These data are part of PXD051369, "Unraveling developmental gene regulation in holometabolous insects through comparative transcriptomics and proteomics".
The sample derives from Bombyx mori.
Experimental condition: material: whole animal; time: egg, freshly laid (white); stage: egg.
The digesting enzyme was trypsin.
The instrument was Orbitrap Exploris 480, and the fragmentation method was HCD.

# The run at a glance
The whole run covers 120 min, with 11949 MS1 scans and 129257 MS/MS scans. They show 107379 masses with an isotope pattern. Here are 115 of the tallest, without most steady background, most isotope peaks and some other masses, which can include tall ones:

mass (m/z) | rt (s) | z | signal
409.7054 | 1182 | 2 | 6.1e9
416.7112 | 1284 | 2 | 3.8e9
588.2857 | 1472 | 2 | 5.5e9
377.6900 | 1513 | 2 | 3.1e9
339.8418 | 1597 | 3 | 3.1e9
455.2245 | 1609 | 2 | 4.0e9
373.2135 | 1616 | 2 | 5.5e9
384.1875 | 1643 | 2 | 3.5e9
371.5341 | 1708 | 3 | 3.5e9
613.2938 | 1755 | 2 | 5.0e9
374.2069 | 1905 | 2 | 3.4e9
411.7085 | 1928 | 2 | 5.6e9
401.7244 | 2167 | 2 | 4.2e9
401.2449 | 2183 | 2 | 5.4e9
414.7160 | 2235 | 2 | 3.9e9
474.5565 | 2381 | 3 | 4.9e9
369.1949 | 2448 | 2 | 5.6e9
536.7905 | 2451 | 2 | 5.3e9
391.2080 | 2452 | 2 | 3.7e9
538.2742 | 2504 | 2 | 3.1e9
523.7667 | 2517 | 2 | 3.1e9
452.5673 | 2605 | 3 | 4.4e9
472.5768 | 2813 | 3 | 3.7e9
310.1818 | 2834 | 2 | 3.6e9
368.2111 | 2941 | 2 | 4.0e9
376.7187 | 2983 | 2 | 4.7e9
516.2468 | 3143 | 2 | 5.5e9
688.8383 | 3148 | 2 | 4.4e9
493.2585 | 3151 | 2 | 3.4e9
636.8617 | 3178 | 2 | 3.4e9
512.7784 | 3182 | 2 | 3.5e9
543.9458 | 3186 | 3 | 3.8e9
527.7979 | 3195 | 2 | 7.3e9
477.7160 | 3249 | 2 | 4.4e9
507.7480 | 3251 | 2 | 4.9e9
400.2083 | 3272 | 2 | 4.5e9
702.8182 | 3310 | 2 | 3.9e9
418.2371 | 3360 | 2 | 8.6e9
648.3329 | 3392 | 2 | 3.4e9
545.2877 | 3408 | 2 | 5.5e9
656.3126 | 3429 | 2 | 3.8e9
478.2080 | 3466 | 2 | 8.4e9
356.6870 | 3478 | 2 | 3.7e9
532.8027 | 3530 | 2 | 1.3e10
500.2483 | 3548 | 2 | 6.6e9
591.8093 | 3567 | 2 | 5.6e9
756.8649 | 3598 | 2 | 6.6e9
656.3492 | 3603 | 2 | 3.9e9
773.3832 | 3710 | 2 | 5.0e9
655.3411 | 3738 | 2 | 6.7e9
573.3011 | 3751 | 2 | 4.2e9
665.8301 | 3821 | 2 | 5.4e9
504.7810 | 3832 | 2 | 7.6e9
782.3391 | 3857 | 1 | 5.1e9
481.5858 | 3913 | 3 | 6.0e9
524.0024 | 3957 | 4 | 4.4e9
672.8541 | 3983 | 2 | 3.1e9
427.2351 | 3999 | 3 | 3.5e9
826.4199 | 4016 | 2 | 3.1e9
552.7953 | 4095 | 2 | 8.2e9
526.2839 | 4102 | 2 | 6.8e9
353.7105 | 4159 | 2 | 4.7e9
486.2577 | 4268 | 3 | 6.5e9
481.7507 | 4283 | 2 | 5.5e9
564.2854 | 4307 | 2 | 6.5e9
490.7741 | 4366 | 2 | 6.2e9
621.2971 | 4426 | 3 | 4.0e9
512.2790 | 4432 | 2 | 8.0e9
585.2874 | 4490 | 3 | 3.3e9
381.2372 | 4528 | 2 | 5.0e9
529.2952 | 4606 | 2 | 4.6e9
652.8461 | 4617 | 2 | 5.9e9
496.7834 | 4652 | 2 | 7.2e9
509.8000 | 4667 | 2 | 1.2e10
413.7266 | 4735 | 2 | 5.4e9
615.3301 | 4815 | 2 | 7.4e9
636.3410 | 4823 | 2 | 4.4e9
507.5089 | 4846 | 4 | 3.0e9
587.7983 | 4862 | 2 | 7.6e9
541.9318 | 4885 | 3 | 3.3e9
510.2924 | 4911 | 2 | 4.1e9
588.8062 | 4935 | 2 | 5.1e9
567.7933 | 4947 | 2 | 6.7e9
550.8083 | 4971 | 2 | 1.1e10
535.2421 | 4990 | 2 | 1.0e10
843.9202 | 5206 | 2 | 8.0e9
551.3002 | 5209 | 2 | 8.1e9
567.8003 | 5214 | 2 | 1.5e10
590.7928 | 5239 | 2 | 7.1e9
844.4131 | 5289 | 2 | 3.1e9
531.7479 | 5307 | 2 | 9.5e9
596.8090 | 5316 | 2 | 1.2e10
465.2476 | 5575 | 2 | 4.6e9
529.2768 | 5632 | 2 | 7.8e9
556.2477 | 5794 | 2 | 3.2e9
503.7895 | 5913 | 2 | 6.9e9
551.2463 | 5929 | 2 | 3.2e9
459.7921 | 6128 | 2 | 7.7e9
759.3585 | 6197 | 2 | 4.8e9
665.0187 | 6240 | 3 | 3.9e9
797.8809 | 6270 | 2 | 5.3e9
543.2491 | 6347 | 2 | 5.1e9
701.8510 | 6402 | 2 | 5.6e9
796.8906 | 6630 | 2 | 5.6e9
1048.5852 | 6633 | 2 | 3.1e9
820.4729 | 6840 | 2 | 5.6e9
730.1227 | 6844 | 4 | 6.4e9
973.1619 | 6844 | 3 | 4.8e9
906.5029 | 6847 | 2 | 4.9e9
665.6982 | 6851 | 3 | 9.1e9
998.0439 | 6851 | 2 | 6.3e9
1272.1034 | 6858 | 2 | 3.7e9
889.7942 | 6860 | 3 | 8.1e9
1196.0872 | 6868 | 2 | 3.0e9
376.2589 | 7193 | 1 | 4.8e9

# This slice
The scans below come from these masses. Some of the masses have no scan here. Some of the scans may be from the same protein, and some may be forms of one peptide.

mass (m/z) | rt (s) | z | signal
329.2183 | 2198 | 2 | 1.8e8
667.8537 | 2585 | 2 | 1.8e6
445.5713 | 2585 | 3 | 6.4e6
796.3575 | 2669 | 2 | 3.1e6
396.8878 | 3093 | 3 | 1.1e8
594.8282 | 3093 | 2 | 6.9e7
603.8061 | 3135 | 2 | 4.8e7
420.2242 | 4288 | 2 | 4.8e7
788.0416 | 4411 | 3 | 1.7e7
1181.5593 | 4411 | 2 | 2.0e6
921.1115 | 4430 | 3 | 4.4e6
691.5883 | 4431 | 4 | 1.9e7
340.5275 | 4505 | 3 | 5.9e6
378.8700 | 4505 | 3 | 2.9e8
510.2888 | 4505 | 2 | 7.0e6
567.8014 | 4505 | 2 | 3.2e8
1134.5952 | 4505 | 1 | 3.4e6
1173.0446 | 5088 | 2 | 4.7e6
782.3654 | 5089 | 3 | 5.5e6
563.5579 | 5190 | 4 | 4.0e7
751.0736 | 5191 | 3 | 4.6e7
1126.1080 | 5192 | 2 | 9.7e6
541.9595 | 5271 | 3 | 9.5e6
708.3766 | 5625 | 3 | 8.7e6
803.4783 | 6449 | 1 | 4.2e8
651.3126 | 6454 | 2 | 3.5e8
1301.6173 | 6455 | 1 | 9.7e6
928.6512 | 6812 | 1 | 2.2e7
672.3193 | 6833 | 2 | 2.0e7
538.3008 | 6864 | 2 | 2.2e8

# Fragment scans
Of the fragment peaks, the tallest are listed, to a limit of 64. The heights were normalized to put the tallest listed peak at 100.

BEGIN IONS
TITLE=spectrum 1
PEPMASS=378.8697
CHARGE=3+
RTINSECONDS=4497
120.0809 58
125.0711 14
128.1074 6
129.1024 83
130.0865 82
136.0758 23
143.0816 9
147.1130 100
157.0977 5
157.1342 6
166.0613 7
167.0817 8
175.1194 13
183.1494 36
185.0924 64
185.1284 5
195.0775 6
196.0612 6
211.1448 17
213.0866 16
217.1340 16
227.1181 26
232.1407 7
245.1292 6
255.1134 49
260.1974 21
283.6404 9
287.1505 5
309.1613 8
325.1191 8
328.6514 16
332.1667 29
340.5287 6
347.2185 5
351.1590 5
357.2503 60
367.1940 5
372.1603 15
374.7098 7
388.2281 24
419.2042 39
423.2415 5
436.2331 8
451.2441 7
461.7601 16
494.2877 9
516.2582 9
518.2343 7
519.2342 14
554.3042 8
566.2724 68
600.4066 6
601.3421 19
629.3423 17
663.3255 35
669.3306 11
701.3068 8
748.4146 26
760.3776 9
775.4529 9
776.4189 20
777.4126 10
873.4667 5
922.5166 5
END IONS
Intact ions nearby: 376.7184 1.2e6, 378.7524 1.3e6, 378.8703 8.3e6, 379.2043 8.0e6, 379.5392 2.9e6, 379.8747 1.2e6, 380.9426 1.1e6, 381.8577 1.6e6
Assigned peaks: y1 +K 147.1130; y2 +I 260.1974; y3 +P 357.2503; y6 +FRD 775.4529; y6^2 388.2281; y7 +F 922.5166; y7^2 461.7601; y8^3 +P 340.5287; b2 +DP 213.0866; b5 +FFR 663.3255; b5^2 332.1667; y1-H2O 129.1024; y1-NH3 130.0865; b2-H2O 195.0775; a2 185.0924; PI-CO internal 183.1494; PI internal 211.1448; PF-CO internal 217.1340; PF internal 245.1292; FRD internal 419.2042; FFR internal 451.2441; FRDP internal 516.2582; FFRD internal 566.2724; PFFRDP internal 760.3776; immonium F 120.0809
Match: DPFFRDPIK - 99%
Source protein: SHSP domain-containing protein (101741436, A0A8R1XGB9)

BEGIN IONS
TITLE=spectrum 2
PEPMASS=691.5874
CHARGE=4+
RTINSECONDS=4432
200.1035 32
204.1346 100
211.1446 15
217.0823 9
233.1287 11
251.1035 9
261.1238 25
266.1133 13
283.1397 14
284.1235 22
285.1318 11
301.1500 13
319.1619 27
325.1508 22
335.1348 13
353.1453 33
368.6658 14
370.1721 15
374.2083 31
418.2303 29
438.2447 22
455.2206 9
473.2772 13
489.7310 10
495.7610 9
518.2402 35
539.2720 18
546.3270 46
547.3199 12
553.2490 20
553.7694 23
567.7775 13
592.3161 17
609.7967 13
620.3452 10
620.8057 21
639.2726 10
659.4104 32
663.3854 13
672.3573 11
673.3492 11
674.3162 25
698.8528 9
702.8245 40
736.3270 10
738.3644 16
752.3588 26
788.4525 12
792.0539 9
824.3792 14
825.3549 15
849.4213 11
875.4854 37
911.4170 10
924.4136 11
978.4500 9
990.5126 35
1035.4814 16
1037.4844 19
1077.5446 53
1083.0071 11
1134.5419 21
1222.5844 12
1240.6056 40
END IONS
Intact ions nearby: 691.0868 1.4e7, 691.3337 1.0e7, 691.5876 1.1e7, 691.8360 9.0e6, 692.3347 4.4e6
Assigned peaks: y2 +GK 204.1346; y3 +D 319.1619; y4 +V 418.2303; y5 +K 546.3270; y6 +I 659.4104; y7 +E 788.4525; y8 +S 875.4854; y8^2 438.2447; y9 +D 990.5126; y9^2 495.7610; y10 +S 1077.5446; y10^2 539.2720; y11 +Y 1240.6056; y11^2 620.8057; y13^2 +GV 698.8528; y22^3 792.0539; b2 +QA 200.1035; b3 +T 301.1500; b3-H2O 283.1397; b3-NH3 284.1235; b4-H2O 370.1721; b8-H2O 824.3792; b9-H2O 911.4170; b11-H2O^2 553.2490; b12-H2O^2 609.7967; b13-H2O^2 674.3162; b14-H2O^2 702.8245; b15-H2O^2 752.3588; PI internal 211.1446; SE internal 217.0823; YS internal 251.1035
Match: QATSPIEDSHGIEGVYSDSEIKVDGK via the M+2 peak - 99%
Source protein: SHSP domain-containing protein (101741436, A0A8R1XGB9)

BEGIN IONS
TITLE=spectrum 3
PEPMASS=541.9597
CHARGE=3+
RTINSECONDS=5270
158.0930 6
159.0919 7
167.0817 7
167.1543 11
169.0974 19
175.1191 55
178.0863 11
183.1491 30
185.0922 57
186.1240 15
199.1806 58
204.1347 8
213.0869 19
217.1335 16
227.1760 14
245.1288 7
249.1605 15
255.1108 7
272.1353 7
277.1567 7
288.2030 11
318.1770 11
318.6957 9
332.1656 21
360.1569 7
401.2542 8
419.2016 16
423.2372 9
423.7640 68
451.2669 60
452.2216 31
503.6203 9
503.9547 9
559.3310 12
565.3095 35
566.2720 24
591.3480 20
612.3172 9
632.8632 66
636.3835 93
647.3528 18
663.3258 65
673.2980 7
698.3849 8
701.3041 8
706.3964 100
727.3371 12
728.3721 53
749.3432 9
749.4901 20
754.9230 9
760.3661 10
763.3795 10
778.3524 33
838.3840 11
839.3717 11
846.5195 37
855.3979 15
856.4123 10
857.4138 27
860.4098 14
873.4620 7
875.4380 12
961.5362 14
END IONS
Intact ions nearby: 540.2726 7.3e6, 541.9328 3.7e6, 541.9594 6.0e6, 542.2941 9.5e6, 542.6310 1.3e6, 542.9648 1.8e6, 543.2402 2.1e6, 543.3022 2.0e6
Against scan 1, this peptide measures about 489.27 Da heavier. Shared peaks include scan 1's b2, b5 and b5^2. Shifted by that mass, divided by the ion's charge: scan 1's y1 to 636.3835 (y4 here), y3 to 846.5195 (y6 here), y6^2 to 632.8632 (y9^2 here), y7^2 to 706.3964 (y10^2 here), y8^3 to 503.6203 (y11^3 here).
Assigned peaks: y1 +R 175.1191; y2 +I 288.2030; y3 +Y 451.2669; y4 +K(cam) 636.3835; y4^2 318.6957; y6 +PI 846.5195; y6^2 423.7640; y8^2 +RD 559.3310; y9^2 +F 632.8632; y10^2 +F 706.3964; y11^2 +P 754.9230; y11^3 503.6203; b2 +DP 213.0869; b3 +F 360.1569; b5 +FR 663.3258; b5^2 332.1656; b6 +D 778.3524; y1-NH3 158.0930; a2 185.0922; PF-CO internal 217.1335; PF internal 245.1288; YI-CO internal 249.1605; RD internal 272.1353; YI internal 277.1567; FRD internal 419.2016; FFRD internal 566.2720; y11^3 M+1 503.9547
Match: DPFFRDPIK(cam)YIR - 90%
Source protein: SHSP domain-containing protein (101741436, A0A8R1XGB9)

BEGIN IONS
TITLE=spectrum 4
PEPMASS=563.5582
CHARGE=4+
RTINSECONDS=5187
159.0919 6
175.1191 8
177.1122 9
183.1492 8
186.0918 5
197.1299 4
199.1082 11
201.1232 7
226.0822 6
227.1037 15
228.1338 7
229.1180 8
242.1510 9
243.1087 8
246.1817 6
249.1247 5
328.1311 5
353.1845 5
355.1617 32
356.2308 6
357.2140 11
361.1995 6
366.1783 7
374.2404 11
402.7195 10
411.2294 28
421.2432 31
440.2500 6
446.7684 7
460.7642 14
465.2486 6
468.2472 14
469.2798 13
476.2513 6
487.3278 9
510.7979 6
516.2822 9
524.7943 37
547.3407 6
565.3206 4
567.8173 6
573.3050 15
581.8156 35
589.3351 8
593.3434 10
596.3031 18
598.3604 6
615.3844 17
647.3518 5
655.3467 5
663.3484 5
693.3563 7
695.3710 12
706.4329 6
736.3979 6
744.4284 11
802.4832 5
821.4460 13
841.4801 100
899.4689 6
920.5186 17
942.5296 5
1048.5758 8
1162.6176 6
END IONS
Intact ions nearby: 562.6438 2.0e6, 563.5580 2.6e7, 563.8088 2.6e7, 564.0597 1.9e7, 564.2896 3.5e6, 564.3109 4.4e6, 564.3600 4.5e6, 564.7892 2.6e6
Assigned peaks: y2 +VK 246.1817; y3 +Q 374.2404; y4 +I 487.3278; y5 +Q 615.3844; y6 +E 744.4284; y7 +P 841.4801; y7^2 421.2432; y8 +T 942.5296; b3 +KVE 357.2140; b5 +VH 593.3434; b6 +L 706.4329; b7 +D 821.4460; b7^2 411.2294; b8 +V 920.5186; b8^2 460.7642; b9 +Q 1048.5758; b9^2 524.7943; b10 +N 1162.6176; b10^2 581.8156; b11^2 +F 655.3467; y3-H2O 356.2308; y5-NH3 598.3604; b7-NH3^2 402.7195; b9-NH3^2 516.2822; b10-NH3^2 573.3050; TP internal 199.1082; VE-CO internal 201.1232; PE internal 227.1037; VQ internal 228.1338; VE internal 229.1180; QI internal 242.1510; QN internal 243.1087; FT internal 249.1247; PEQ internal 355.1617; EVH internal 366.1783; VEVH internal 465.2486; PEQI internal 468.2472; QIQV internal 469.2798; PEQIQ internal 596.3031; PEQIQV internal 695.3710
Match: KVEVHLDVQNFTPEQIQVK - 99%
Source protein: SHSP domain-containing protein (101741436, A0A8R1XGB9)

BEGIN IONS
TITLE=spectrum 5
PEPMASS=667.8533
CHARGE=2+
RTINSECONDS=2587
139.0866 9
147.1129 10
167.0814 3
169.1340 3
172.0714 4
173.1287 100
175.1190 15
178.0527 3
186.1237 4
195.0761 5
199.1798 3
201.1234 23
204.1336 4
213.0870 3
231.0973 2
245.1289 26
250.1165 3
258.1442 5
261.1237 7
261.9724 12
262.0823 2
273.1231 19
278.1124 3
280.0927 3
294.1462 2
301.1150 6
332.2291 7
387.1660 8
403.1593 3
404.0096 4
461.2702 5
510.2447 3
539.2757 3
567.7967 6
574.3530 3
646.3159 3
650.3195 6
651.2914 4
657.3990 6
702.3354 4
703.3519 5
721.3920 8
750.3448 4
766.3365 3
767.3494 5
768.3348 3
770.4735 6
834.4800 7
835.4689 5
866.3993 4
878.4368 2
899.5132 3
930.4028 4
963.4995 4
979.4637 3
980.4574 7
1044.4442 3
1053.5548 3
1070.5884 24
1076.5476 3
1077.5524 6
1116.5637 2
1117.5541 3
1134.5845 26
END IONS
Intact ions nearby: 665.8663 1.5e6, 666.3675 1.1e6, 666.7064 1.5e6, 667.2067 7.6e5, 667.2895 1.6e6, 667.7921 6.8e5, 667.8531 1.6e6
Assigned peaks: y1 +K 147.1129; y3 +GK 332.2291; y4 +E 461.2702; y5 +I 574.3530; y6 +M(ox) 721.3920; y7 +I 834.4800; y8 +E 963.4995; y9 +N 1077.5524; y9^2 539.2757; y10 +G 1134.5845; y10^2 567.7967; b2 +TV 201.1234; b3 +G 258.1442; y7-CH4SO 770.4735; y8-CH4SO 899.5132; y10-CH4SO 1070.5884; y10-H2O 1116.5637; y10-NH3 1117.5541; a2 173.1287; GN internal 172.0714; GK internal 186.1237; GNE internal 301.1150
Match: TVGNEIM(ox)IEGKK - 98%
Source protein: SHSP domain-containing protein (101741436, A0A8R1XGB9)

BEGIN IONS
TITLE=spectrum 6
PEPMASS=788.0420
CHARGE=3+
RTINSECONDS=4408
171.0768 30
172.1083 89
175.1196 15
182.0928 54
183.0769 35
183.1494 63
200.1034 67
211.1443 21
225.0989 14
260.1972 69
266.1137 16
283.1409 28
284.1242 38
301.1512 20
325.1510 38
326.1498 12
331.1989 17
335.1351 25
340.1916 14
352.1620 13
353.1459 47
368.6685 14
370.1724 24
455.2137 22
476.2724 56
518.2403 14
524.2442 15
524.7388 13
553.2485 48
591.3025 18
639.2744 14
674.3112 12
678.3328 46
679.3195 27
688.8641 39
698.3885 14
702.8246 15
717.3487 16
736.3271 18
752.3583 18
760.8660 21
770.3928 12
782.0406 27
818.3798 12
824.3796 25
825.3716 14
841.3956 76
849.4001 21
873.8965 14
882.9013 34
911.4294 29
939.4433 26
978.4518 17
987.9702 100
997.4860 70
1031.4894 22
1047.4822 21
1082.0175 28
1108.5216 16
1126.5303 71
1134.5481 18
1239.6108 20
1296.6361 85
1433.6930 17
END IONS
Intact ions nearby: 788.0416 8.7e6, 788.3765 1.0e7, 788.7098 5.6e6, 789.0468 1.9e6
Assigned peaks: y2 +IK 260.1972; y4 +SE 476.2724; y5 +D 591.3025; y6 +S 678.3328; y7 +Y 841.3956; y9 +GV 997.4860; y10 +E 1126.5303; y11 +I 1239.6108; y12 +G 1296.6361; y13 +H 1433.6930; y13^2 717.3487; y14^2 +S 760.8660; y15^2 +D 818.3798; y16^2 +E 882.9013; y17^2 +I 939.4433; y18^2 +P 987.9702; y19^2 +S 1031.4894; y20^2 +T 1082.0175; b2 +QA 200.1034; b3 +T 301.1512; y16-H2O^2 873.8965; b2-H2O 182.0928; b2-NH3 183.0769; b3-H2O 283.1409; b3-NH3 284.1242; b4-H2O 370.1724; b8-H2O 824.3796; b8-NH3 825.3716; b10-H2O^2 524.7388; b11-H2O^2 553.2485; b13-H2O^2 674.3112; b14-H2O^2 702.8246; b15-H2O^2 752.3583; a2 172.1083; precursor-H2O^3 782.0406; PI-CO internal 183.1494; PI internal 211.1443; SH internal 225.0989; PIED internal 455.2137
Match: QATSPIEDSHGIEGVYSDSEIK - 99%
Source protein: SHSP domain-containing protein (101741436, A0A8R1XGB9)

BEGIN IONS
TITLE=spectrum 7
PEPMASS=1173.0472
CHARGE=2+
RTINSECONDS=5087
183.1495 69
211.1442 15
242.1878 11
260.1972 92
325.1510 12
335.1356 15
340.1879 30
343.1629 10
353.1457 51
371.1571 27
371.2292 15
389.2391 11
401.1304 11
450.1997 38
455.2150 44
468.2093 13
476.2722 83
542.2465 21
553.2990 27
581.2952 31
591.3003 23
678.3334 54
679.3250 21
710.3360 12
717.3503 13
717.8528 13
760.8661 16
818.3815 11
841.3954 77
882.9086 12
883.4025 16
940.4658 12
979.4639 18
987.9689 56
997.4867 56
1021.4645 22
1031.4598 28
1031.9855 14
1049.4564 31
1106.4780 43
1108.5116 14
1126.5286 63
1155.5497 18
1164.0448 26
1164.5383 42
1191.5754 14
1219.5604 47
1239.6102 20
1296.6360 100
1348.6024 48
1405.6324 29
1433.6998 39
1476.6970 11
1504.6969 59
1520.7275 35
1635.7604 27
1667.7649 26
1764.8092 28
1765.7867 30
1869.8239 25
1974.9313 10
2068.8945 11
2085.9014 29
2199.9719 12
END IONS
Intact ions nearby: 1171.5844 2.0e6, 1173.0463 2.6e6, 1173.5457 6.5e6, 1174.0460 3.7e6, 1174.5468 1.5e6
Against scan 6, the neutral mass is about 17.02 Da lighter. Recurring here: that scan's y11, y12, y13, y13^2, y14^2, y15^2, y16^2 and y18^2.
Assigned peaks: y2 +IK 260.1972; y3 +E 389.2391; y4 +S 476.2722; y5 +D 591.3003; y6 +S 678.3334; y7 +Y 841.3954; y8 +V 940.4658; y9 +G 997.4867; y10 +E 1126.5286; y11 +I 1239.6102; y12 +G 1296.6360; y13 +H 1433.6998; y13^2 717.3503; y14 +S 1520.7275; y14^2 760.8661; y15 +D 1635.7604; y15^2 818.3815; y16 +E 1764.8092; y16^2 882.9086; y18 +PI 1974.9313; y18^2 987.9689; b4 371.1571; b5 +P 468.2093; b6 +I 581.2952; b7 +E 710.3360; b10 +DSH 1049.4564; b11 +G 1106.4780; b12 +I 1219.5604; b13 +E 1348.6024; b14 +G 1405.6324; b15 +V 1504.6969; b16 +Y 1667.7649; b18 +SD 1869.8239; b20 +SE 2085.9014; y2-H2O 242.1878; y3-H2O 371.2292; y10-H2O 1108.5116; b4-H2O 353.1457; b5-H2O 450.1997; a4 343.1629; a6 553.2990; a10 1021.4645; a12 1191.5754; a15 1476.6970; precursor-H2O^2 1164.0448; precursor-NH3^2 1164.5383; PI-CO internal 183.1495; PI internal 211.1442; PIE internal 340.1879; PIED internal 455.2150; PIEDS internal 542.2465; y13^2 M+1 717.8528; y16^2 M+1 883.4025
Match: (pyro)-QATSPIEDSHGIEGVYSDSEIK - 99%
Source protein: SHSP domain-containing protein (101741436, A0A8R1XGB9)

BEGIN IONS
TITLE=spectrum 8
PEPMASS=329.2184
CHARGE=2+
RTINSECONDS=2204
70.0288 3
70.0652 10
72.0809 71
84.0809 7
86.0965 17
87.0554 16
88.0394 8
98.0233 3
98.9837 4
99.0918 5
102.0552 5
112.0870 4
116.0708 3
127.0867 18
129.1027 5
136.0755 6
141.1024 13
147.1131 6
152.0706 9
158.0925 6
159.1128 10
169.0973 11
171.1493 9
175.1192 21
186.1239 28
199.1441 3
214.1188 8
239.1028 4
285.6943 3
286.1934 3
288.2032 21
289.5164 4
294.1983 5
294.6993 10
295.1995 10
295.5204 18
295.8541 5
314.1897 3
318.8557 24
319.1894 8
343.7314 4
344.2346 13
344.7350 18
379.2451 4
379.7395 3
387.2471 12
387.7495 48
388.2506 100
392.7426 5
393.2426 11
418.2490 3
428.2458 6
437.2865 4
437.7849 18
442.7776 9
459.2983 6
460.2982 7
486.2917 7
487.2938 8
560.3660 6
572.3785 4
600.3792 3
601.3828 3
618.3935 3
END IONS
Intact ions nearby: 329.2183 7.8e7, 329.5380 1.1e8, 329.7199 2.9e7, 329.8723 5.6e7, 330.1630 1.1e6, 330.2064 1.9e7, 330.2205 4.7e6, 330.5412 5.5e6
Assigned peaks: y1 +K 147.1131; y4 +IAG 388.2506; y5 +A 459.2983; b2 +VV 199.1441; y1-H2O 129.1027; y2-H2O 186.1239; a2 171.1493; immonium V 72.0809; immonium K-NH3 84.0809; immonium L/I 86.0965
Match: VVAIAGK - 70%
Source protein: Trans-1,2-dihydrobenzene-1,2-diol dehydrogenase (A0A8R2C7X8), if the peptide is right

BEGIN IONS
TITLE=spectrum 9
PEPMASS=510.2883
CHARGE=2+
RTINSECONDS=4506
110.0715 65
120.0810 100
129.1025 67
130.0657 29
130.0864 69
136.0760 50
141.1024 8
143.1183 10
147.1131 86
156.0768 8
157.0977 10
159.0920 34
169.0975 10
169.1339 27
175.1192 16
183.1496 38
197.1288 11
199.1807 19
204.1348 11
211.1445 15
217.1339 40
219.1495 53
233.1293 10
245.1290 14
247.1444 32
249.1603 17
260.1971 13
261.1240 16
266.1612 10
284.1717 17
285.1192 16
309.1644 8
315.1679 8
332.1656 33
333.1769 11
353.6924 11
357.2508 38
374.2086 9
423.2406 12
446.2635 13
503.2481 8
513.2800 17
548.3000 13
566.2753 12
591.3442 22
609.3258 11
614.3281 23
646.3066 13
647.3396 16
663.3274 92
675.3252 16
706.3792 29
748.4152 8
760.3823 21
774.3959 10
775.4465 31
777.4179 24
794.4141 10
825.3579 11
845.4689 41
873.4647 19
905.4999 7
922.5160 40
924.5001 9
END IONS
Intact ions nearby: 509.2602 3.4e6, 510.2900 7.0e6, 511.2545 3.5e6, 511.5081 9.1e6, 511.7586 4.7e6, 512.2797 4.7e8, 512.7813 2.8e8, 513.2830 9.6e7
Compared with scan 1, this peptide measures about 115.03 Da lighter. The two peak together, so the shorter may have broken off the longer in the ion source. Recurring here: that scan's y1, y2, y3, y6 and y7. Moved by the same mass: scan 1's b5 to 548.3000 (b4 here).
Assigned peaks: y1 +K 147.1131; y2 +I 260.1971; y3 +P 357.2508; y6 +FRD 775.4465; y7 +F 922.5160; b2 +PF 245.1290; b4 +FR 548.3000; b5 +D 663.3274; b5^2 332.1656; b6 +P 760.3823; b7 +I 873.4647; y1-H2O 129.1025; y1-NH3 130.0864; b5-NH3 646.3066; a2 217.1339; a7 845.4689; PI-CO internal 183.1496; PI internal 211.1445; FFRD internal 566.2753; immonium F 120.0810
Match: PFFRDPIK - 99%
Source protein: SHSP domain-containing protein (101741436, A0A8R1XGB9)

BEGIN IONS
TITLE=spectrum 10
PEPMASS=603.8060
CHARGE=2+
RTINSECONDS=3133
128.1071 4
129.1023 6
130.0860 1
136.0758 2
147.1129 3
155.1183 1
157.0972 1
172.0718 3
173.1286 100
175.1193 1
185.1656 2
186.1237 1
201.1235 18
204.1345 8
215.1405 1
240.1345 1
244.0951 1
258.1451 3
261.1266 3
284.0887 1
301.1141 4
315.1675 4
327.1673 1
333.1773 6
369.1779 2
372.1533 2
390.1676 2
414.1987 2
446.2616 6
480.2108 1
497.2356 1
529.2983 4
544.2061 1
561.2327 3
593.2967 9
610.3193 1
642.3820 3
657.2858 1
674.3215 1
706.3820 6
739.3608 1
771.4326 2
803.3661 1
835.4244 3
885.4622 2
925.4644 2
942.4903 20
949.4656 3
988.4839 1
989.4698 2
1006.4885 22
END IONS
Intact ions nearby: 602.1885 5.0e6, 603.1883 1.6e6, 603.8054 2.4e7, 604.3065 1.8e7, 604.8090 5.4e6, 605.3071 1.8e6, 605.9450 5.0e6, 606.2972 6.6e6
Against scan 5, this peptide measures about 128.09 Da lighter. Shared peaks include that scan's b2, b3 and y1. Shifted by that mass: that scan's y3 to 204.1345 (y2 here), y4 to 333.1773 (y3 here), y5 to 446.2616 (y4 here), y6 to 593.2967 (y5 here), y7 to 706.3820 (y6 here).
Assigned peaks: y1 +K 147.1129; y2 +G 204.1345; y3 +E 333.1773; y4 +I 446.2616; y5 +M(ox) 593.2967; y6 +I 706.3820; y7 +E 835.4244; y8 +N 949.4656; y9 +G 1006.4885; b2 +TV 201.1235; b3 +G 258.1451; y1-H2O 129.1023; y1-NH3 130.0860; y2-H2O 186.1237; y3-H2O 315.1675; y5-CH4SO 529.2983; y6-CH4SO 642.3820; y9-CH4SO 942.4903; y9-H2O 988.4839; y9-NH3 989.4698; b3-H2O 240.1345; a2 173.1286; VG internal 157.0972; GN internal 172.0718; NE internal 244.0951; IM(ox) internal 261.1266; GNE internal 301.1141; EIM(ox) internal 390.1676; GNEI internal 414.1987
Match: TVGNEIM(ox)IEGK - 99%
Source protein: SHSP domain-containing protein (101741436, A0A8R1XGB9)

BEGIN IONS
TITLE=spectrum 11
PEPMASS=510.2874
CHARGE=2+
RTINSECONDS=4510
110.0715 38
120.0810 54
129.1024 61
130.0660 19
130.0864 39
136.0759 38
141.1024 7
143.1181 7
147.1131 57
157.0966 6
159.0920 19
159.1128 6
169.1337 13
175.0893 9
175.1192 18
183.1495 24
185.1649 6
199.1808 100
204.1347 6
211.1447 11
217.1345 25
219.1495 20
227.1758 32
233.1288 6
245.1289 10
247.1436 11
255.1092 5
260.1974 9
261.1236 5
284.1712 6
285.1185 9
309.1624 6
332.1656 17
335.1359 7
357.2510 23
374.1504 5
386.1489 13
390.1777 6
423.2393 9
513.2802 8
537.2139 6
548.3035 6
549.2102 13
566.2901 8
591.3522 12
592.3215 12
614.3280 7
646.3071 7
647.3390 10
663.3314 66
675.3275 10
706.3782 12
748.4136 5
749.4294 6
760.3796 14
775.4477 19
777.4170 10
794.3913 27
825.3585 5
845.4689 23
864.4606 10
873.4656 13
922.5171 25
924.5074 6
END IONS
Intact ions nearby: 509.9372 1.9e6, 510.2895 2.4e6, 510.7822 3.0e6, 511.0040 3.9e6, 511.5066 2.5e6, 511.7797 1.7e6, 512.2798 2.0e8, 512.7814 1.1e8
Same precursor as scan 9 and at about the same time. Recurring here: that scan's b5^2, b6, b7, y1, y2, y3, y6 and y7.
Assigned peaks: y1 +K 147.1131; y2 +I 260.1974; y3 +P 357.2510; y6 +FRD 775.4477; y7 +F 922.5171; b2 +PF 245.1289; b4 +FR 548.3035; b5 +D 663.3314; b5^2 332.1656; b6 +P 760.3796; b7 +I 873.4656; y1-H2O 129.1024; y1-NH3 130.0864; a2 217.1345; a7 845.4689; immonium F 120.0810
Match: PFFRDPIK - 99%
Source protein: SHSP domain-containing protein (101741436, A0A8R1XGB9)

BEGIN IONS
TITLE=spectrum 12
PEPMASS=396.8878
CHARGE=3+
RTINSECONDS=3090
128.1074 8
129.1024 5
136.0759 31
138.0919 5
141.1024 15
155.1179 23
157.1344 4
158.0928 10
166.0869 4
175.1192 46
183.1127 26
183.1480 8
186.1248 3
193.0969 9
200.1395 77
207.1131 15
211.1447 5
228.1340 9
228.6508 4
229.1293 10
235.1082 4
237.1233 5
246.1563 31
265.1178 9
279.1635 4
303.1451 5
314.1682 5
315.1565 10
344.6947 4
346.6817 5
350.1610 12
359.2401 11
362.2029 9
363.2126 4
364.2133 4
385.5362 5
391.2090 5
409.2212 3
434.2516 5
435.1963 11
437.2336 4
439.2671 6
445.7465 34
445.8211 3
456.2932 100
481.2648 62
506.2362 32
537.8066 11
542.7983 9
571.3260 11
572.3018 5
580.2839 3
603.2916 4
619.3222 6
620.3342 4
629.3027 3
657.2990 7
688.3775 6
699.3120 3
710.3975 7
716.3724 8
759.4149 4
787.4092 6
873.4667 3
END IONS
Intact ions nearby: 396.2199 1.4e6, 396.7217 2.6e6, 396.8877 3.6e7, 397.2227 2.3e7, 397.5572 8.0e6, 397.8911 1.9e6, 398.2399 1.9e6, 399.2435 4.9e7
Assigned peaks: y1 +R 175.1192; y2 +A 246.1563; y3 +I 359.2401; y4 +P 456.2932; y4^2 228.6508; y5 +D 571.3260; y6^2 +R 364.2133; y7^2 +Y 445.7465; y8^2 +A 481.2648; y9^2 +L 537.8066; b2 +NL 228.1340; y1-NH3 158.0928; y2-NH3 229.1293; y4-NH3 439.2671; y6-NH3 710.3975; y7-NH3 873.4667; y7-NH3^2 437.2336; a2 200.1395; precursor-NH3^3 391.2090; PI-CO internal 183.1480; AY-CO internal 207.1131; PI internal 211.1447; AY internal 235.1082; YRD internal 435.1963; AYRD internal 506.2362; immonium Y 136.0759
Match: NLAYRDPIAR - 99%
Source protein: SHSP domain-containing protein (101741436, A0A8R1XGB9)

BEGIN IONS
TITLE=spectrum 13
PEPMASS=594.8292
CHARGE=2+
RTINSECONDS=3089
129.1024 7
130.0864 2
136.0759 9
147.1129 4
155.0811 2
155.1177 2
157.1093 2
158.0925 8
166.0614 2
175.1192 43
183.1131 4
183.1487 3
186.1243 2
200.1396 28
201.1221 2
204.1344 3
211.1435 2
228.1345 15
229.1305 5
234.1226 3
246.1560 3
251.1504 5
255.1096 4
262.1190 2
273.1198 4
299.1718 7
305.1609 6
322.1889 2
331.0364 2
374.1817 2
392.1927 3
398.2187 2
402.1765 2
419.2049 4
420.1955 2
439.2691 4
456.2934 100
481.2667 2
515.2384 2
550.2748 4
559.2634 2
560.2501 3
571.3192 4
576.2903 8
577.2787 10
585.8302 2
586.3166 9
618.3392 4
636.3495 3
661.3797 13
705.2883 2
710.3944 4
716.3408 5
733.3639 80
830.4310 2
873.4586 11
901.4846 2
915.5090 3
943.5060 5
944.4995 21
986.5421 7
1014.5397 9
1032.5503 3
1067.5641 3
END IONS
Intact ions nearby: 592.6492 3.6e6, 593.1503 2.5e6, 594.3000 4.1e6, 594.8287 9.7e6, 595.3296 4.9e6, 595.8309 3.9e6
The same neutral mass as scan 12, in a different charge state and at about the same time. Recurring here: that scan's b2, y1, y2, y4, y5 and y8^2.
Assigned peaks: y1 +R 175.1192; y2 +A 246.1560; y4 +PI 456.2934; y5 +D 571.3192; y8^2 +AYR 481.2667; b2 +NL 228.1345; b3 +A 299.1718; b5 +YR 618.3392; b6 +D 733.3639; b8 +PI 943.5060; b9 +A 1014.5397; y1-H2O 157.1093; y1-NH3 158.0925; y2-NH3 229.1305; y4-NH3 439.2691; y6-NH3 710.3944; y7-NH3 873.4586; y8-NH3 944.4995; b6-NH3 716.3408; a2 200.1396; a8 915.5090; a9 986.5421; precursor-H2O^2 585.8302; precursor-NH3^2 586.3166; PI-CO internal 183.1487; PI internal 211.1435; immonium Y 136.0759
Match: NLAYRDPIAR - 99%
Source protein: SHSP domain-containing protein (101741436, A0A8R1XGB9)

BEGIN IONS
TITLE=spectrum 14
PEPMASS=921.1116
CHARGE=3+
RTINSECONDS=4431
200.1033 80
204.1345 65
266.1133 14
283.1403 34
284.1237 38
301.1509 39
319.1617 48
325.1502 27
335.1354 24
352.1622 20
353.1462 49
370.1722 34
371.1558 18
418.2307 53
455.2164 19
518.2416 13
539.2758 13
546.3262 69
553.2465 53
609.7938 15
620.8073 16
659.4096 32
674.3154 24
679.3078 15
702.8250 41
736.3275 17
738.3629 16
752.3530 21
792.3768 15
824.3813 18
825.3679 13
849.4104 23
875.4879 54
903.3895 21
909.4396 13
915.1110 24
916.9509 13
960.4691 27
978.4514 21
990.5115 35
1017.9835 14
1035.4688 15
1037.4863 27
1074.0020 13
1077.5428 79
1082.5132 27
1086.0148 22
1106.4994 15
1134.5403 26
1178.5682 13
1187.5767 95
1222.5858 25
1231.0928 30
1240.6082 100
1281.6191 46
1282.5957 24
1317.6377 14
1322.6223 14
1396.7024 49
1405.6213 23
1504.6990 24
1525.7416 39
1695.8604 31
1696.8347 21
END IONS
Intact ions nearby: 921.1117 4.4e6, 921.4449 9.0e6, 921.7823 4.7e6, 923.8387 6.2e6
Against scan 6, this peptide measures about 399.21 Da heavier. Shared peaks include scan 6's b2 and b3. Shifted by that mass: scan 6's y2 to 659.4096 (y6 here), y4 to 875.4879 (y8 here), y5 to 990.5115 (y9 here), y6 to 1077.5428 (y10 here), y7 to 1240.6082 (y11 here).
Assigned peaks: y2 +GK 204.1345; y3 +D 319.1617; y4 +V 418.2307; y5 +K 546.3262; y6 +I 659.4096; y8 +SE 875.4879; y9 +D 990.5115; y10 +S 1077.5428; y10^2 539.2758; y11 +Y 1240.6082; y11^2 620.8073; y13 +GV 1396.7024; y14 +E 1525.7416; y16 +GI 1695.8604; y17^2 +H 916.9509; y18^2 +S 960.4691; y19^2 +D 1017.9835; y20^2 +E 1082.5132; y22^2 +PI 1187.5767; y23^2 +S 1231.0928; y24^2 +T 1281.6191; b2 +QA 200.1033; b3 +T 301.1509; y20-NH3^2 1074.0020; y22-H2O^2 1178.5682; b3-H2O 283.1403; b3-NH3 284.1237; b4-H2O 370.1722; b4-NH3 371.1558; b8-H2O 824.3813; b8-NH3 825.3679; b11-H2O^2 553.2465; b12-H2O^2 609.7938; b13-H2O^2 674.3154; b14-NH3 1405.6213; b14-H2O^2 702.8250; b15-NH3 1504.6990; b15-H2O^2 752.3530; precursor-H2O^3 915.1110; PIED internal 455.2164; PIEDSH internal 679.3078
Match: QATSPIEDSHGIEGVYSDSEIKVDGK - 99%
Source protein: SHSP domain-containing protein (101741436, A0A8R1XGB9)

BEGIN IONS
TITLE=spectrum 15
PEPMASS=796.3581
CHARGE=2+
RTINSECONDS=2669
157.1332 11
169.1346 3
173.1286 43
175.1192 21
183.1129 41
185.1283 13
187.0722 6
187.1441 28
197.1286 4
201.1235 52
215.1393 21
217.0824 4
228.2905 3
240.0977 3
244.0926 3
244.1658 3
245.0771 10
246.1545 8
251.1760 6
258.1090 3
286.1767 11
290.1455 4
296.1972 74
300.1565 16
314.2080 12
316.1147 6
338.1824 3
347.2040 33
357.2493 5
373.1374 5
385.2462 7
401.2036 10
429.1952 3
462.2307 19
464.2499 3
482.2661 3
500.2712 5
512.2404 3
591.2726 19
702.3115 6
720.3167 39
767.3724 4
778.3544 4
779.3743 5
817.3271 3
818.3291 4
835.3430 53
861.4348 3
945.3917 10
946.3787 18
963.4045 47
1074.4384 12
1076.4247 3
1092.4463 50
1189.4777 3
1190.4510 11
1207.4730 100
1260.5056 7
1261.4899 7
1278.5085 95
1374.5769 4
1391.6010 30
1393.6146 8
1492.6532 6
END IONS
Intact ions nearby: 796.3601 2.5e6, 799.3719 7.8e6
Assigned peaks: y1 +R 175.1192; y2 +A 246.1545; y3 +T 347.2040; y4 +D 462.2307; y5 +E 591.2726; y6 +E 720.3167; y7 +D 835.3430; y8 +Q 963.4045; y9 +E 1092.4463; y10 +D 1207.4730; y11 +A 1278.5085; y12 +L 1391.6010; y13 +T 1492.6532; b2 +VT 201.1235; b3 +L 314.2080; b4 +A 385.2462; b5 +D 500.2712; y6-H2O 702.3115; y7-H2O 817.3271; y8-H2O 945.3917; y8-NH3 946.3787; y9-H2O 1074.4384; y10-NH3 1190.4510; y11-H2O 1260.5056; y11-NH3 1261.4899; y12-NH3 1374.5769; b2-H2O 183.1129; b3-H2O 296.1972; b5-H2O 482.2661; a2 173.1286; a4 357.2493; LA-CO internal 157.1332; LA internal 185.1283; AD internal 187.0722; TL-CO internal 187.1441; TL-H2O internal 197.1286; TL internal 215.1393; DT internal 217.0824; EQ-H2O internal 240.0977; QD internal 244.0926; DE internal 245.0771; EQ internal 258.1090; TLA internal 286.1767; LAD internal 300.1565; ADE internal 316.1147; DEQ internal 373.1374; TLAD internal 401.2036; LADE internal 429.1952
Match: VTLADEQDEEDTAR - 99%
Source protein: Major facilitator superfamily (MFS) profile domain-containing protein (101738278, A0A8R2AUR7)

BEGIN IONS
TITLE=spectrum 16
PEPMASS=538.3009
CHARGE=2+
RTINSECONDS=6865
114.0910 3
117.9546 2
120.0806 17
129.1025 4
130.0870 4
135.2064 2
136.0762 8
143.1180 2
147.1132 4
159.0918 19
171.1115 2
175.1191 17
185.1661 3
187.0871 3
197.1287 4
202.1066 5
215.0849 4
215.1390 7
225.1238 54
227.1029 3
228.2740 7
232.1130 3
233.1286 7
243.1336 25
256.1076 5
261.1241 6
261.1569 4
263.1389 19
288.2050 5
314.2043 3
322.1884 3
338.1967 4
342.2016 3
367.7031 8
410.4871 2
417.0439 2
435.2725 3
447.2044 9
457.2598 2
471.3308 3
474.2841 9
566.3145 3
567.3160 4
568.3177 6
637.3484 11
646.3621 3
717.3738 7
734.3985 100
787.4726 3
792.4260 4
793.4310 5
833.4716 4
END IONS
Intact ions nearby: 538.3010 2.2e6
Assigned peaks: y1 +R 175.1191; y2 +L 288.2050; y3 +W 474.2841; y4 +Y 637.3484; y5 +P 734.3985; y5^2 367.7031; y6 +V 833.4716; b2 +(ac)-SL 243.1336; b3 +V 342.2016; y3-NH3 457.2598; y5-NH3 717.3738; b2-H2O 225.1238; a2 215.1390; a3 314.2043; VP internal 197.1287; PY-CO internal 233.1286; PY internal 261.1241; PYW internal 447.2044; immonium Y 136.0762; immonium W 159.0918
Match: (ac)-SLVPYWLR - 99%
Source protein: SHSP domain-containing protein (101741436, A0A8R1XGB9)

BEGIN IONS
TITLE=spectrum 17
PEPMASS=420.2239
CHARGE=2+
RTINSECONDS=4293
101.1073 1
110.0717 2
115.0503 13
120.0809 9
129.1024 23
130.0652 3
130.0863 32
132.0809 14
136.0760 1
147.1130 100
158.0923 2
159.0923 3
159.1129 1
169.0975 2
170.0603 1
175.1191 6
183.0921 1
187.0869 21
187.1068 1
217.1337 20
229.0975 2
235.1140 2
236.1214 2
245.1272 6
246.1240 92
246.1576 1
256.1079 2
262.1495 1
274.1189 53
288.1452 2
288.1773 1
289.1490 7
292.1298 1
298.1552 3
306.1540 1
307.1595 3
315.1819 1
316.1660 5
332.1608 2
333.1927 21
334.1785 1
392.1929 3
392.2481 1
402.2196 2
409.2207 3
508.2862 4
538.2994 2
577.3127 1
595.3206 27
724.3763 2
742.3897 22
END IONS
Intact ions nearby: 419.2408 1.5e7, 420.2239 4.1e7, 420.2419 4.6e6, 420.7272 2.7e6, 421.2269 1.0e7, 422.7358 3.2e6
Assigned peaks: y1 +R 175.1191; y2 +S 262.1495; y3 +F 409.2207; y4 +V 508.2862; y5 +S 595.3206; y6 +F 742.3897; b2 +PF 245.1272; b3 +S 332.1608; y1-NH3 158.0923; y3-NH3 392.1929; y5-H2O 577.3127; y6-H2O 724.3763; a2 217.1337; FSV-H2O internal 316.1660; FSV internal 334.1785; immonium F 120.0809
Match: PFSVFSR - 99%
Source protein: SHSP domain-containing protein (101741436, A0A8R1XGB9)

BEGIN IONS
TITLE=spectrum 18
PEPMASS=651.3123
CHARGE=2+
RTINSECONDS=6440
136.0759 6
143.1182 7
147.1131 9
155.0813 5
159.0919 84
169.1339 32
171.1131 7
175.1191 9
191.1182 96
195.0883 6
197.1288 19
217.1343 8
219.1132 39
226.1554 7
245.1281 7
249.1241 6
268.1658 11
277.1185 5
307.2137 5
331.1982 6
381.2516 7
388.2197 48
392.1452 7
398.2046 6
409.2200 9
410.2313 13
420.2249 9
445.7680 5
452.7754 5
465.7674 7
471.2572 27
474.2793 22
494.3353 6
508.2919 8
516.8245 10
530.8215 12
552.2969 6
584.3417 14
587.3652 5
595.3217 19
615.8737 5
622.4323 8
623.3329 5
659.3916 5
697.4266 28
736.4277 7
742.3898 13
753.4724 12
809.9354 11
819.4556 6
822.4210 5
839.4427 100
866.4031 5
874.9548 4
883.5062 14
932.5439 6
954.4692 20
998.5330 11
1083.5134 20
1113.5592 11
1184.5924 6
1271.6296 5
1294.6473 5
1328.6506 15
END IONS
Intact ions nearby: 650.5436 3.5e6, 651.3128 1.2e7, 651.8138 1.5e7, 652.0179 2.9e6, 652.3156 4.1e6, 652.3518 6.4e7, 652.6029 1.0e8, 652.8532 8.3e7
Against scan 17, the neutral mass is about 462.18 Da heavier. The peaks in common include that scan's y1, y3, y4, y5 and y6.
Assigned peaks: y1 +R 175.1191; y3 +FS 409.2200; y4 +V 508.2919; y5 +S 595.3217; y6 +F 742.3898; y7 +P 839.4427; y7^2 420.2249; y8 +D 954.4692; y9 +E 1083.5134; b2 +AF 219.1132; y2-NH3 245.1281; y7-NH3 822.4210; a2 191.1182; FED internal 392.1452
Match: AFEDPFSVFSR - 99%
Source protein: SHSP domain-containing protein (101741436, A0A8R1XGB9)

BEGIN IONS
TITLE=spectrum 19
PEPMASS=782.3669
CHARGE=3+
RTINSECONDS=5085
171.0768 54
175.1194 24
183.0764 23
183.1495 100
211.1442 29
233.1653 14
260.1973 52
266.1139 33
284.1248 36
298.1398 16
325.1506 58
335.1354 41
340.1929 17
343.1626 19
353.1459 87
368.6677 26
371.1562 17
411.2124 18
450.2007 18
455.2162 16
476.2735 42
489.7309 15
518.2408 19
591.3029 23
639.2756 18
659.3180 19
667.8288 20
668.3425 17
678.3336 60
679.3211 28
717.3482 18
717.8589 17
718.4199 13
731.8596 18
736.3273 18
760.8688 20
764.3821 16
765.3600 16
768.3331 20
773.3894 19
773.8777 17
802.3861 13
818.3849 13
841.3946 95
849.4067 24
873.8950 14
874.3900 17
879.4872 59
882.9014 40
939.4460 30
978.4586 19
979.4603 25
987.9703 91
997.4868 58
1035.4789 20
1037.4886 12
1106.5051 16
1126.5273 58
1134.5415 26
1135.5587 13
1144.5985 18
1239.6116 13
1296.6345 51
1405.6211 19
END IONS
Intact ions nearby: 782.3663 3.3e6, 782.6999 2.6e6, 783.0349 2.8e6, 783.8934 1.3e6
Same neutral mass as scan 7, at another charge and at about the same time. Shared peaks include that scan's y10, y11, y12, y13^2, y14^2, y15^2, y16^2 and y18^2.
Assigned peaks: y2 +IK 260.1973; y4 +SE 476.2735; y5 +D 591.3029; y6 +S 678.3336; y7 +Y 841.3946; y9 +GV 997.4868; y10 +E 1126.5273; y11 +I 1239.6116; y12 +G 1296.6345; y13^2 +H 717.3482; y14^2 +S 760.8688; y15^2 +D 818.3849; y16^2 +E 882.9014; y17^2 +I 939.4460; y18^2 +P 987.9703; b2 +(pyro)-QA 183.0764; b3 +T 284.1248; b4 +S 371.1562; b14 1405.6211; y16-H2O^2 873.8950; y16-NH3^2 874.3900; b3-H2O 266.1139; b4-H2O 353.1459; b5-H2O 450.2007; a4 343.1626; PI-CO internal 183.1495; PI internal 211.1442; PIED internal 455.2162
Match: (pyro)-QATSPIEDSHGIEGVYSDSEIK - 99%
Source protein: SHSP domain-containing protein (101741436, A0A8R1XGB9)

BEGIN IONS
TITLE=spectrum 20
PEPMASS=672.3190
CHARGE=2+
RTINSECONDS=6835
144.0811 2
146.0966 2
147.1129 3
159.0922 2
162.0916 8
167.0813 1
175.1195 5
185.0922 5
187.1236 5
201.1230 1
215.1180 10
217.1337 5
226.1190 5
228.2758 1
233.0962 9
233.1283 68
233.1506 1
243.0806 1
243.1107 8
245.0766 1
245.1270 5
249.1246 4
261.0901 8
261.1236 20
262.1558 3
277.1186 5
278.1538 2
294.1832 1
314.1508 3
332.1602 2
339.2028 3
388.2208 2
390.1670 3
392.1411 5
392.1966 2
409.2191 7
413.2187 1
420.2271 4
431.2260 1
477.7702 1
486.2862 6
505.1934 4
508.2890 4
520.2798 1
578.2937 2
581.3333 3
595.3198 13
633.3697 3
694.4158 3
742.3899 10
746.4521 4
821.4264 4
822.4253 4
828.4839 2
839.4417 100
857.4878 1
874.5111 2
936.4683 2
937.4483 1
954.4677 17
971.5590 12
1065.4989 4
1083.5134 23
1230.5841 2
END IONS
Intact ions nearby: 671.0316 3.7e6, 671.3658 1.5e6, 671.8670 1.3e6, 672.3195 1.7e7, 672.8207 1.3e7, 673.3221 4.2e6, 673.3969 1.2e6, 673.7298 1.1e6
Compared with scan 18, the neutral mass is about 42.01 Da heavier. Recurring here: that scan's y3, y4, y5, y6, y7, y7^2, y8 and y9. Moved by the same mass: scan 18's b2 to 261.1236.
Assigned peaks: y1 +R 175.1195; y3 +FS 409.2191; y4 +V 508.2890; y5 +S 595.3198; y6 +F 742.3899; y7 +P 839.4417; y7^2 420.2271; y8 +D 954.4677; y9 +E 1083.5134; y10 +F 1230.5841; b2 +(ac)-AF 261.1236; b3 +E 390.1670; b4 +D 505.1934; y2-NH3 245.1270; y3-NH3 392.1966; y5-NH3 578.2937; y7-H2O 821.4264; y8-H2O 936.4683; y8-NH3 937.4483; y9-H2O 1065.4989; b2-H2O 243.1107; a2 233.1283; ED internal 245.0766; FE-CO internal 249.1246; FE internal 277.1186; PFS-H2O internal 314.1508; PFS internal 332.1602
Match: (ac)-AFEDPFSVFSR - 85%
Source protein: SHSP domain-containing protein (101741436, A0A8R1XGB9)

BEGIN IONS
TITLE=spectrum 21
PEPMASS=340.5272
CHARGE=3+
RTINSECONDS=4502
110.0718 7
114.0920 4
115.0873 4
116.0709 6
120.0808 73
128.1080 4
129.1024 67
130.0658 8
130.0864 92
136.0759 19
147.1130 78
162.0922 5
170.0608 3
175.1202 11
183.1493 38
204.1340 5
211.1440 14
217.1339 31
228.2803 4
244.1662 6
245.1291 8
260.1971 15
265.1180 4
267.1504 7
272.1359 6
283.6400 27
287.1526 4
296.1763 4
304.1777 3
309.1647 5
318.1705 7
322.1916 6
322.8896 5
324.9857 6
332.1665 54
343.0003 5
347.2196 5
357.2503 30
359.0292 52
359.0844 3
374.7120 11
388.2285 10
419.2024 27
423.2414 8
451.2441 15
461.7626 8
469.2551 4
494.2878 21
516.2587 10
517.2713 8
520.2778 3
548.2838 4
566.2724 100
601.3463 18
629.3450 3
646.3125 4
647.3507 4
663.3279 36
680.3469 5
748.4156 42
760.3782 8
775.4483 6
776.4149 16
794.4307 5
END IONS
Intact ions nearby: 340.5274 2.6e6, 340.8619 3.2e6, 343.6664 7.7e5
The same neutral mass as scan 11, at another charge and at about the same time. The peaks in common include scan 11's b2, b5, b5^2, b6, y1, y2, y3 and y6.
Assigned peaks: y1 +K 147.1130; y2 +I 260.1971; y3 +P 357.2503; y6 +FRD 775.4483; y6^2 388.2285; y7^2 +F 461.7626; b2 +PF 245.1291; b5 +FRD 663.3279; b5^2 332.1665; b6 +P 760.3782; y1-H2O 129.1024; y1-NH3 130.0864; a2 217.1339; PI-CO internal 183.1493; PI internal 211.1440; RD internal 272.1359; FR internal 304.1777; FRD internal 419.2024; FFR internal 451.2441; FRDP internal 516.2587; FFRD internal 566.2724; immonium F 120.0808
Match: PFFRDPIK - 98%
Source protein: SHSP domain-containing protein (101741436, A0A8R1XGB9)

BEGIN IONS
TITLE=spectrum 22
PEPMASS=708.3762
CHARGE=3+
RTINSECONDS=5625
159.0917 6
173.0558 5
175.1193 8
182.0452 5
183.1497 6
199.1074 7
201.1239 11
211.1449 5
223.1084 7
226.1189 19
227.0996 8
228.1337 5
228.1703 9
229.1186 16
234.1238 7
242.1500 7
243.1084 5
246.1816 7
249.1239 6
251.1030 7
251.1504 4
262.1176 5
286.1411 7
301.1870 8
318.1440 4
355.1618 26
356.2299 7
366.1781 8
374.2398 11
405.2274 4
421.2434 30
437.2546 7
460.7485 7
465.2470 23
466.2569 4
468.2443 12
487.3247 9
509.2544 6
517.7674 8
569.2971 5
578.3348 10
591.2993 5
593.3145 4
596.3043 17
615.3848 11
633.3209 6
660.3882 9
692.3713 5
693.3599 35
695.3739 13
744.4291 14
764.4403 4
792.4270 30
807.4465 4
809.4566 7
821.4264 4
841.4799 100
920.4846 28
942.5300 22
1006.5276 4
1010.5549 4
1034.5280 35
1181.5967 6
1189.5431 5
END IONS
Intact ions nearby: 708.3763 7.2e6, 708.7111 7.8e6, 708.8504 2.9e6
Relative to scan 4, the neutral mass is about 128.10 Da lighter. The peaks in common include that scan's y2, y3, y4, y5, y6, y7, y7^2 and y8. Shifted by that mass: scan 4's b3 to 229.1186 (b2 here), b5 to 465.2470 (b4 here), b6 to 578.3348 (b5 here), b7 to 693.3599 (b6 here), b8 to 792.4270 (b7 here).
Assigned peaks: y2 +VK 246.1816; y3 +Q 374.2398; y4 +I 487.3247; y5 +Q 615.3848; y6 +E 744.4291; y7 +P 841.4799; y7^2 421.2434; y8 +T 942.5300; b2 +VE 229.1186; b4 +VH 465.2470; b5 +L 578.3348; b6 +D 693.3599; b7 +V 792.4270; b8 +Q 920.4846; b8^2 460.7485; b9 +N 1034.5280; b9^2 517.7674; b10 +F 1181.5967; b10^2 591.2993; y2-H2O 228.1703; y3-H2O 356.2299; y10-H2O^2 593.3145; y14-NH3^2 821.4264; b9-NH3^2 509.2544; a2 201.1239; a4 437.2546; a9 1006.5276; TP internal 199.1074; VQ internal 228.1337; NF-CO internal 234.1238; QI internal 242.1500; QN internal 243.1084; FT internal 249.1239; HL internal 251.1504; NF internal 262.1176; PEQ internal 355.1618; EVH internal 366.1781; PEQI internal 468.2443; PEQIQ internal 596.3043; PEQIQV internal 695.3739
Match: VEVHLDVQNFTPEQIQVK - 99%
Source protein: SHSP domain-containing protein (101741436, A0A8R1XGB9)

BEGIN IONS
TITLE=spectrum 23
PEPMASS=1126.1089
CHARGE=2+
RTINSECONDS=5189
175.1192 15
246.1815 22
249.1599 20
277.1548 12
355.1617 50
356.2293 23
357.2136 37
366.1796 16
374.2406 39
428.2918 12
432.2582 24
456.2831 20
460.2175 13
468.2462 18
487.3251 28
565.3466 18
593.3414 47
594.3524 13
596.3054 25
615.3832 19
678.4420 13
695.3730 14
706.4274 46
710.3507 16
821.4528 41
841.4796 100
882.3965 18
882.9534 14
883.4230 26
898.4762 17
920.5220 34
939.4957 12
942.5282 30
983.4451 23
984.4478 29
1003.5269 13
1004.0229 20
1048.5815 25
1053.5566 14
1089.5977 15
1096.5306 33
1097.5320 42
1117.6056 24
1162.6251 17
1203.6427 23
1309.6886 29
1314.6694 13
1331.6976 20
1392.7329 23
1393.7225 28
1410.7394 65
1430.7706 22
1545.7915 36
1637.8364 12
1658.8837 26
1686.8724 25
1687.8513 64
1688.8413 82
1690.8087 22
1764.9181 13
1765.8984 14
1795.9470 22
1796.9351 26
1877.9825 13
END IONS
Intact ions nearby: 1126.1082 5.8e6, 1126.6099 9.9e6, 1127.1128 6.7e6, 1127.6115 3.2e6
The same neutral mass as scan 4, in a different charge state and at about the same time. Recurring here: scan 4's b9, b10, y2, y3, y4, y5, y7 and y8.
Assigned peaks: y2 +VK 246.1815; y3 +Q 374.2406; y4 +I 487.3251; y5 +Q 615.3832; y7 +PE 841.4796; y8 +T 942.5282; y9 +F 1089.5977; y10 +N 1203.6427; y11 +Q 1331.6976; y12 +V 1430.7706; y13 +D 1545.7915; y14 +L 1658.8837; y15 +H 1795.9470; y15^2 898.4762; b3 +KVE 357.2136; b4 +V 456.2831; b5 +H 593.3414; b6 +L 706.4274; b7 +D 821.4528; b8 +V 920.5220; b9 +Q 1048.5815; b10 +N 1162.6251; b11 +F 1309.6886; b12 +T 1410.7394; b15^2 +PEQ 882.9534; b16 +I 1877.9825; b16^2 939.4957; b17^2 +Q 1003.5269; y3-H2O 356.2293; y11-NH3 1314.6694; y17-NH3^2 1004.0229; y18-NH3^2 1053.5566; b12-H2O 1392.7329; b12-NH3 1393.7225; a5 565.3466; precursor-NH3^2 1117.6056; PEQ internal 355.1617; EVH internal 366.1796; NFTP internal 460.2175; PEQI internal 468.2462; PEQIQ internal 596.3054; PEQIQV internal 695.3730; y15 M+1 1796.9351
Match: KVEVHLDVQNFTPEQIQVK - 99%
Source protein: SHSP domain-containing protein (101741436, A0A8R1XGB9)

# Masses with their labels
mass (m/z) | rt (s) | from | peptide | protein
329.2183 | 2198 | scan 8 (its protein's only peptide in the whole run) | VVAIAGK (uncertain) | Trans-1,2-dihydrobenzene-1,2-diol dehydrogenase (A0A8R2C7X8), if the peptide is right (rests on one peptide)
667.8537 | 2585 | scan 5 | TVGNEIM(ox)IEGKK | SHSP domain-containing protein (A0A8R1XGB9)
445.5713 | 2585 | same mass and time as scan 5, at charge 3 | TVGNEIM(ox)IEGKK | SHSP domain-containing protein (A0A8R1XGB9)
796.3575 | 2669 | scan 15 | VTLADEQDEEDTAR | Major facilitator superfamily (MFS) profile domain-containing protein (A0A8R2AUR7)
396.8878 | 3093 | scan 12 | NLAYRDPIAR | SHSP domain-containing protein (A0A8R1XGB9)
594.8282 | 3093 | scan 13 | NLAYRDPIAR | SHSP domain-containing protein (A0A8R1XGB9)
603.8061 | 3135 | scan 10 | TVGNEIM(ox)IEGK | SHSP domain-containing protein (A0A8R1XGB9)
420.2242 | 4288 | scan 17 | PFSVFSR | SHSP domain-containing protein (A0A8R1XGB9)
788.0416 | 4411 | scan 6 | QATSPIEDSHGIEGVYSDSEIK | SHSP domain-containing protein (A0A8R1XGB9)
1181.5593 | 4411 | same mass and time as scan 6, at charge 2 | QATSPIEDSHGIEGVYSDSEIK | SHSP domain-containing protein (A0A8R1XGB9)
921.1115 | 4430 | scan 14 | QATSPIEDSHGIEGVYSDSEIKVDGK | SHSP domain-containing protein (A0A8R1XGB9)
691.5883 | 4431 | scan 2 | QATSPIEDSHGIEGVYSDSEIKVDGK via the M+2 peak | SHSP domain-containing protein (A0A8R1XGB9)
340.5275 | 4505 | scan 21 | PFFRDPIK | SHSP domain-containing protein (A0A8R1XGB9)
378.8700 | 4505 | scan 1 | DPFFRDPIK | SHSP domain-containing protein (A0A8R1XGB9)
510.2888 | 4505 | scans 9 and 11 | PFFRDPIK | SHSP domain-containing protein (A0A8R1XGB9)
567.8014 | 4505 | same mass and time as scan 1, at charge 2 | DPFFRDPIK | SHSP domain-containing protein (A0A8R1XGB9)
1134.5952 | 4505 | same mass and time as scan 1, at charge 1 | DPFFRDPIK | SHSP domain-containing protein (A0A8R1XGB9)
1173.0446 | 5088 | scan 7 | (pyro)-QATSPIEDSHGIEGVYSDSEIK | SHSP domain-containing protein (A0A8R1XGB9)
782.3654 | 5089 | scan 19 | (pyro)-QATSPIEDSHGIEGVYSDSEIK | SHSP domain-containing protein (A0A8R1XGB9)
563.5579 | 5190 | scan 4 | KVEVHLDVQNFTPEQIQVK | SHSP domain-containing protein (A0A8R1XGB9)
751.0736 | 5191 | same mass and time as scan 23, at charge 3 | KVEVHLDVQNFTPEQIQVK | SHSP domain-containing protein (A0A8R1XGB9)
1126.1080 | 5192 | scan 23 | KVEVHLDVQNFTPEQIQVK | SHSP domain-containing protein (A0A8R1XGB9)
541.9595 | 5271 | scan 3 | DPFFRDPIK(cam)YIR | SHSP domain-containing protein (A0A8R1XGB9)
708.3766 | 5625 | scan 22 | VEVHLDVQNFTPEQIQVK | SHSP domain-containing protein (A0A8R1XGB9)
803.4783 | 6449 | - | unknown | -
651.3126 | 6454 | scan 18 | AFEDPFSVFSR | SHSP domain-containing protein (A0A8R1XGB9)
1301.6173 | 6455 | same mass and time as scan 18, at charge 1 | AFEDPFSVFSR | SHSP domain-containing protein (A0A8R1XGB9)
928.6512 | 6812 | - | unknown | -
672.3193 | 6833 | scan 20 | (ac)-AFEDPFSVFSR | SHSP domain-containing protein (A0A8R1XGB9)
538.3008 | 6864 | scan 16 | (ac)-SLVPYWLR | SHSP domain-containing protein (A0A8R1XGB9)

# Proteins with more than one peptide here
- Scans 1, 2, 3, 4, 5, 6, 7, 9, 10, 11, 12, 13, 14, 16, 17, 18, 19, 20, 21, 22 and 23: 13 peptides of SHSP domain-containing protein (101741436, A0A8R1XGB9). These scans cover residues 2-9 and 13-102 of its 167 residues.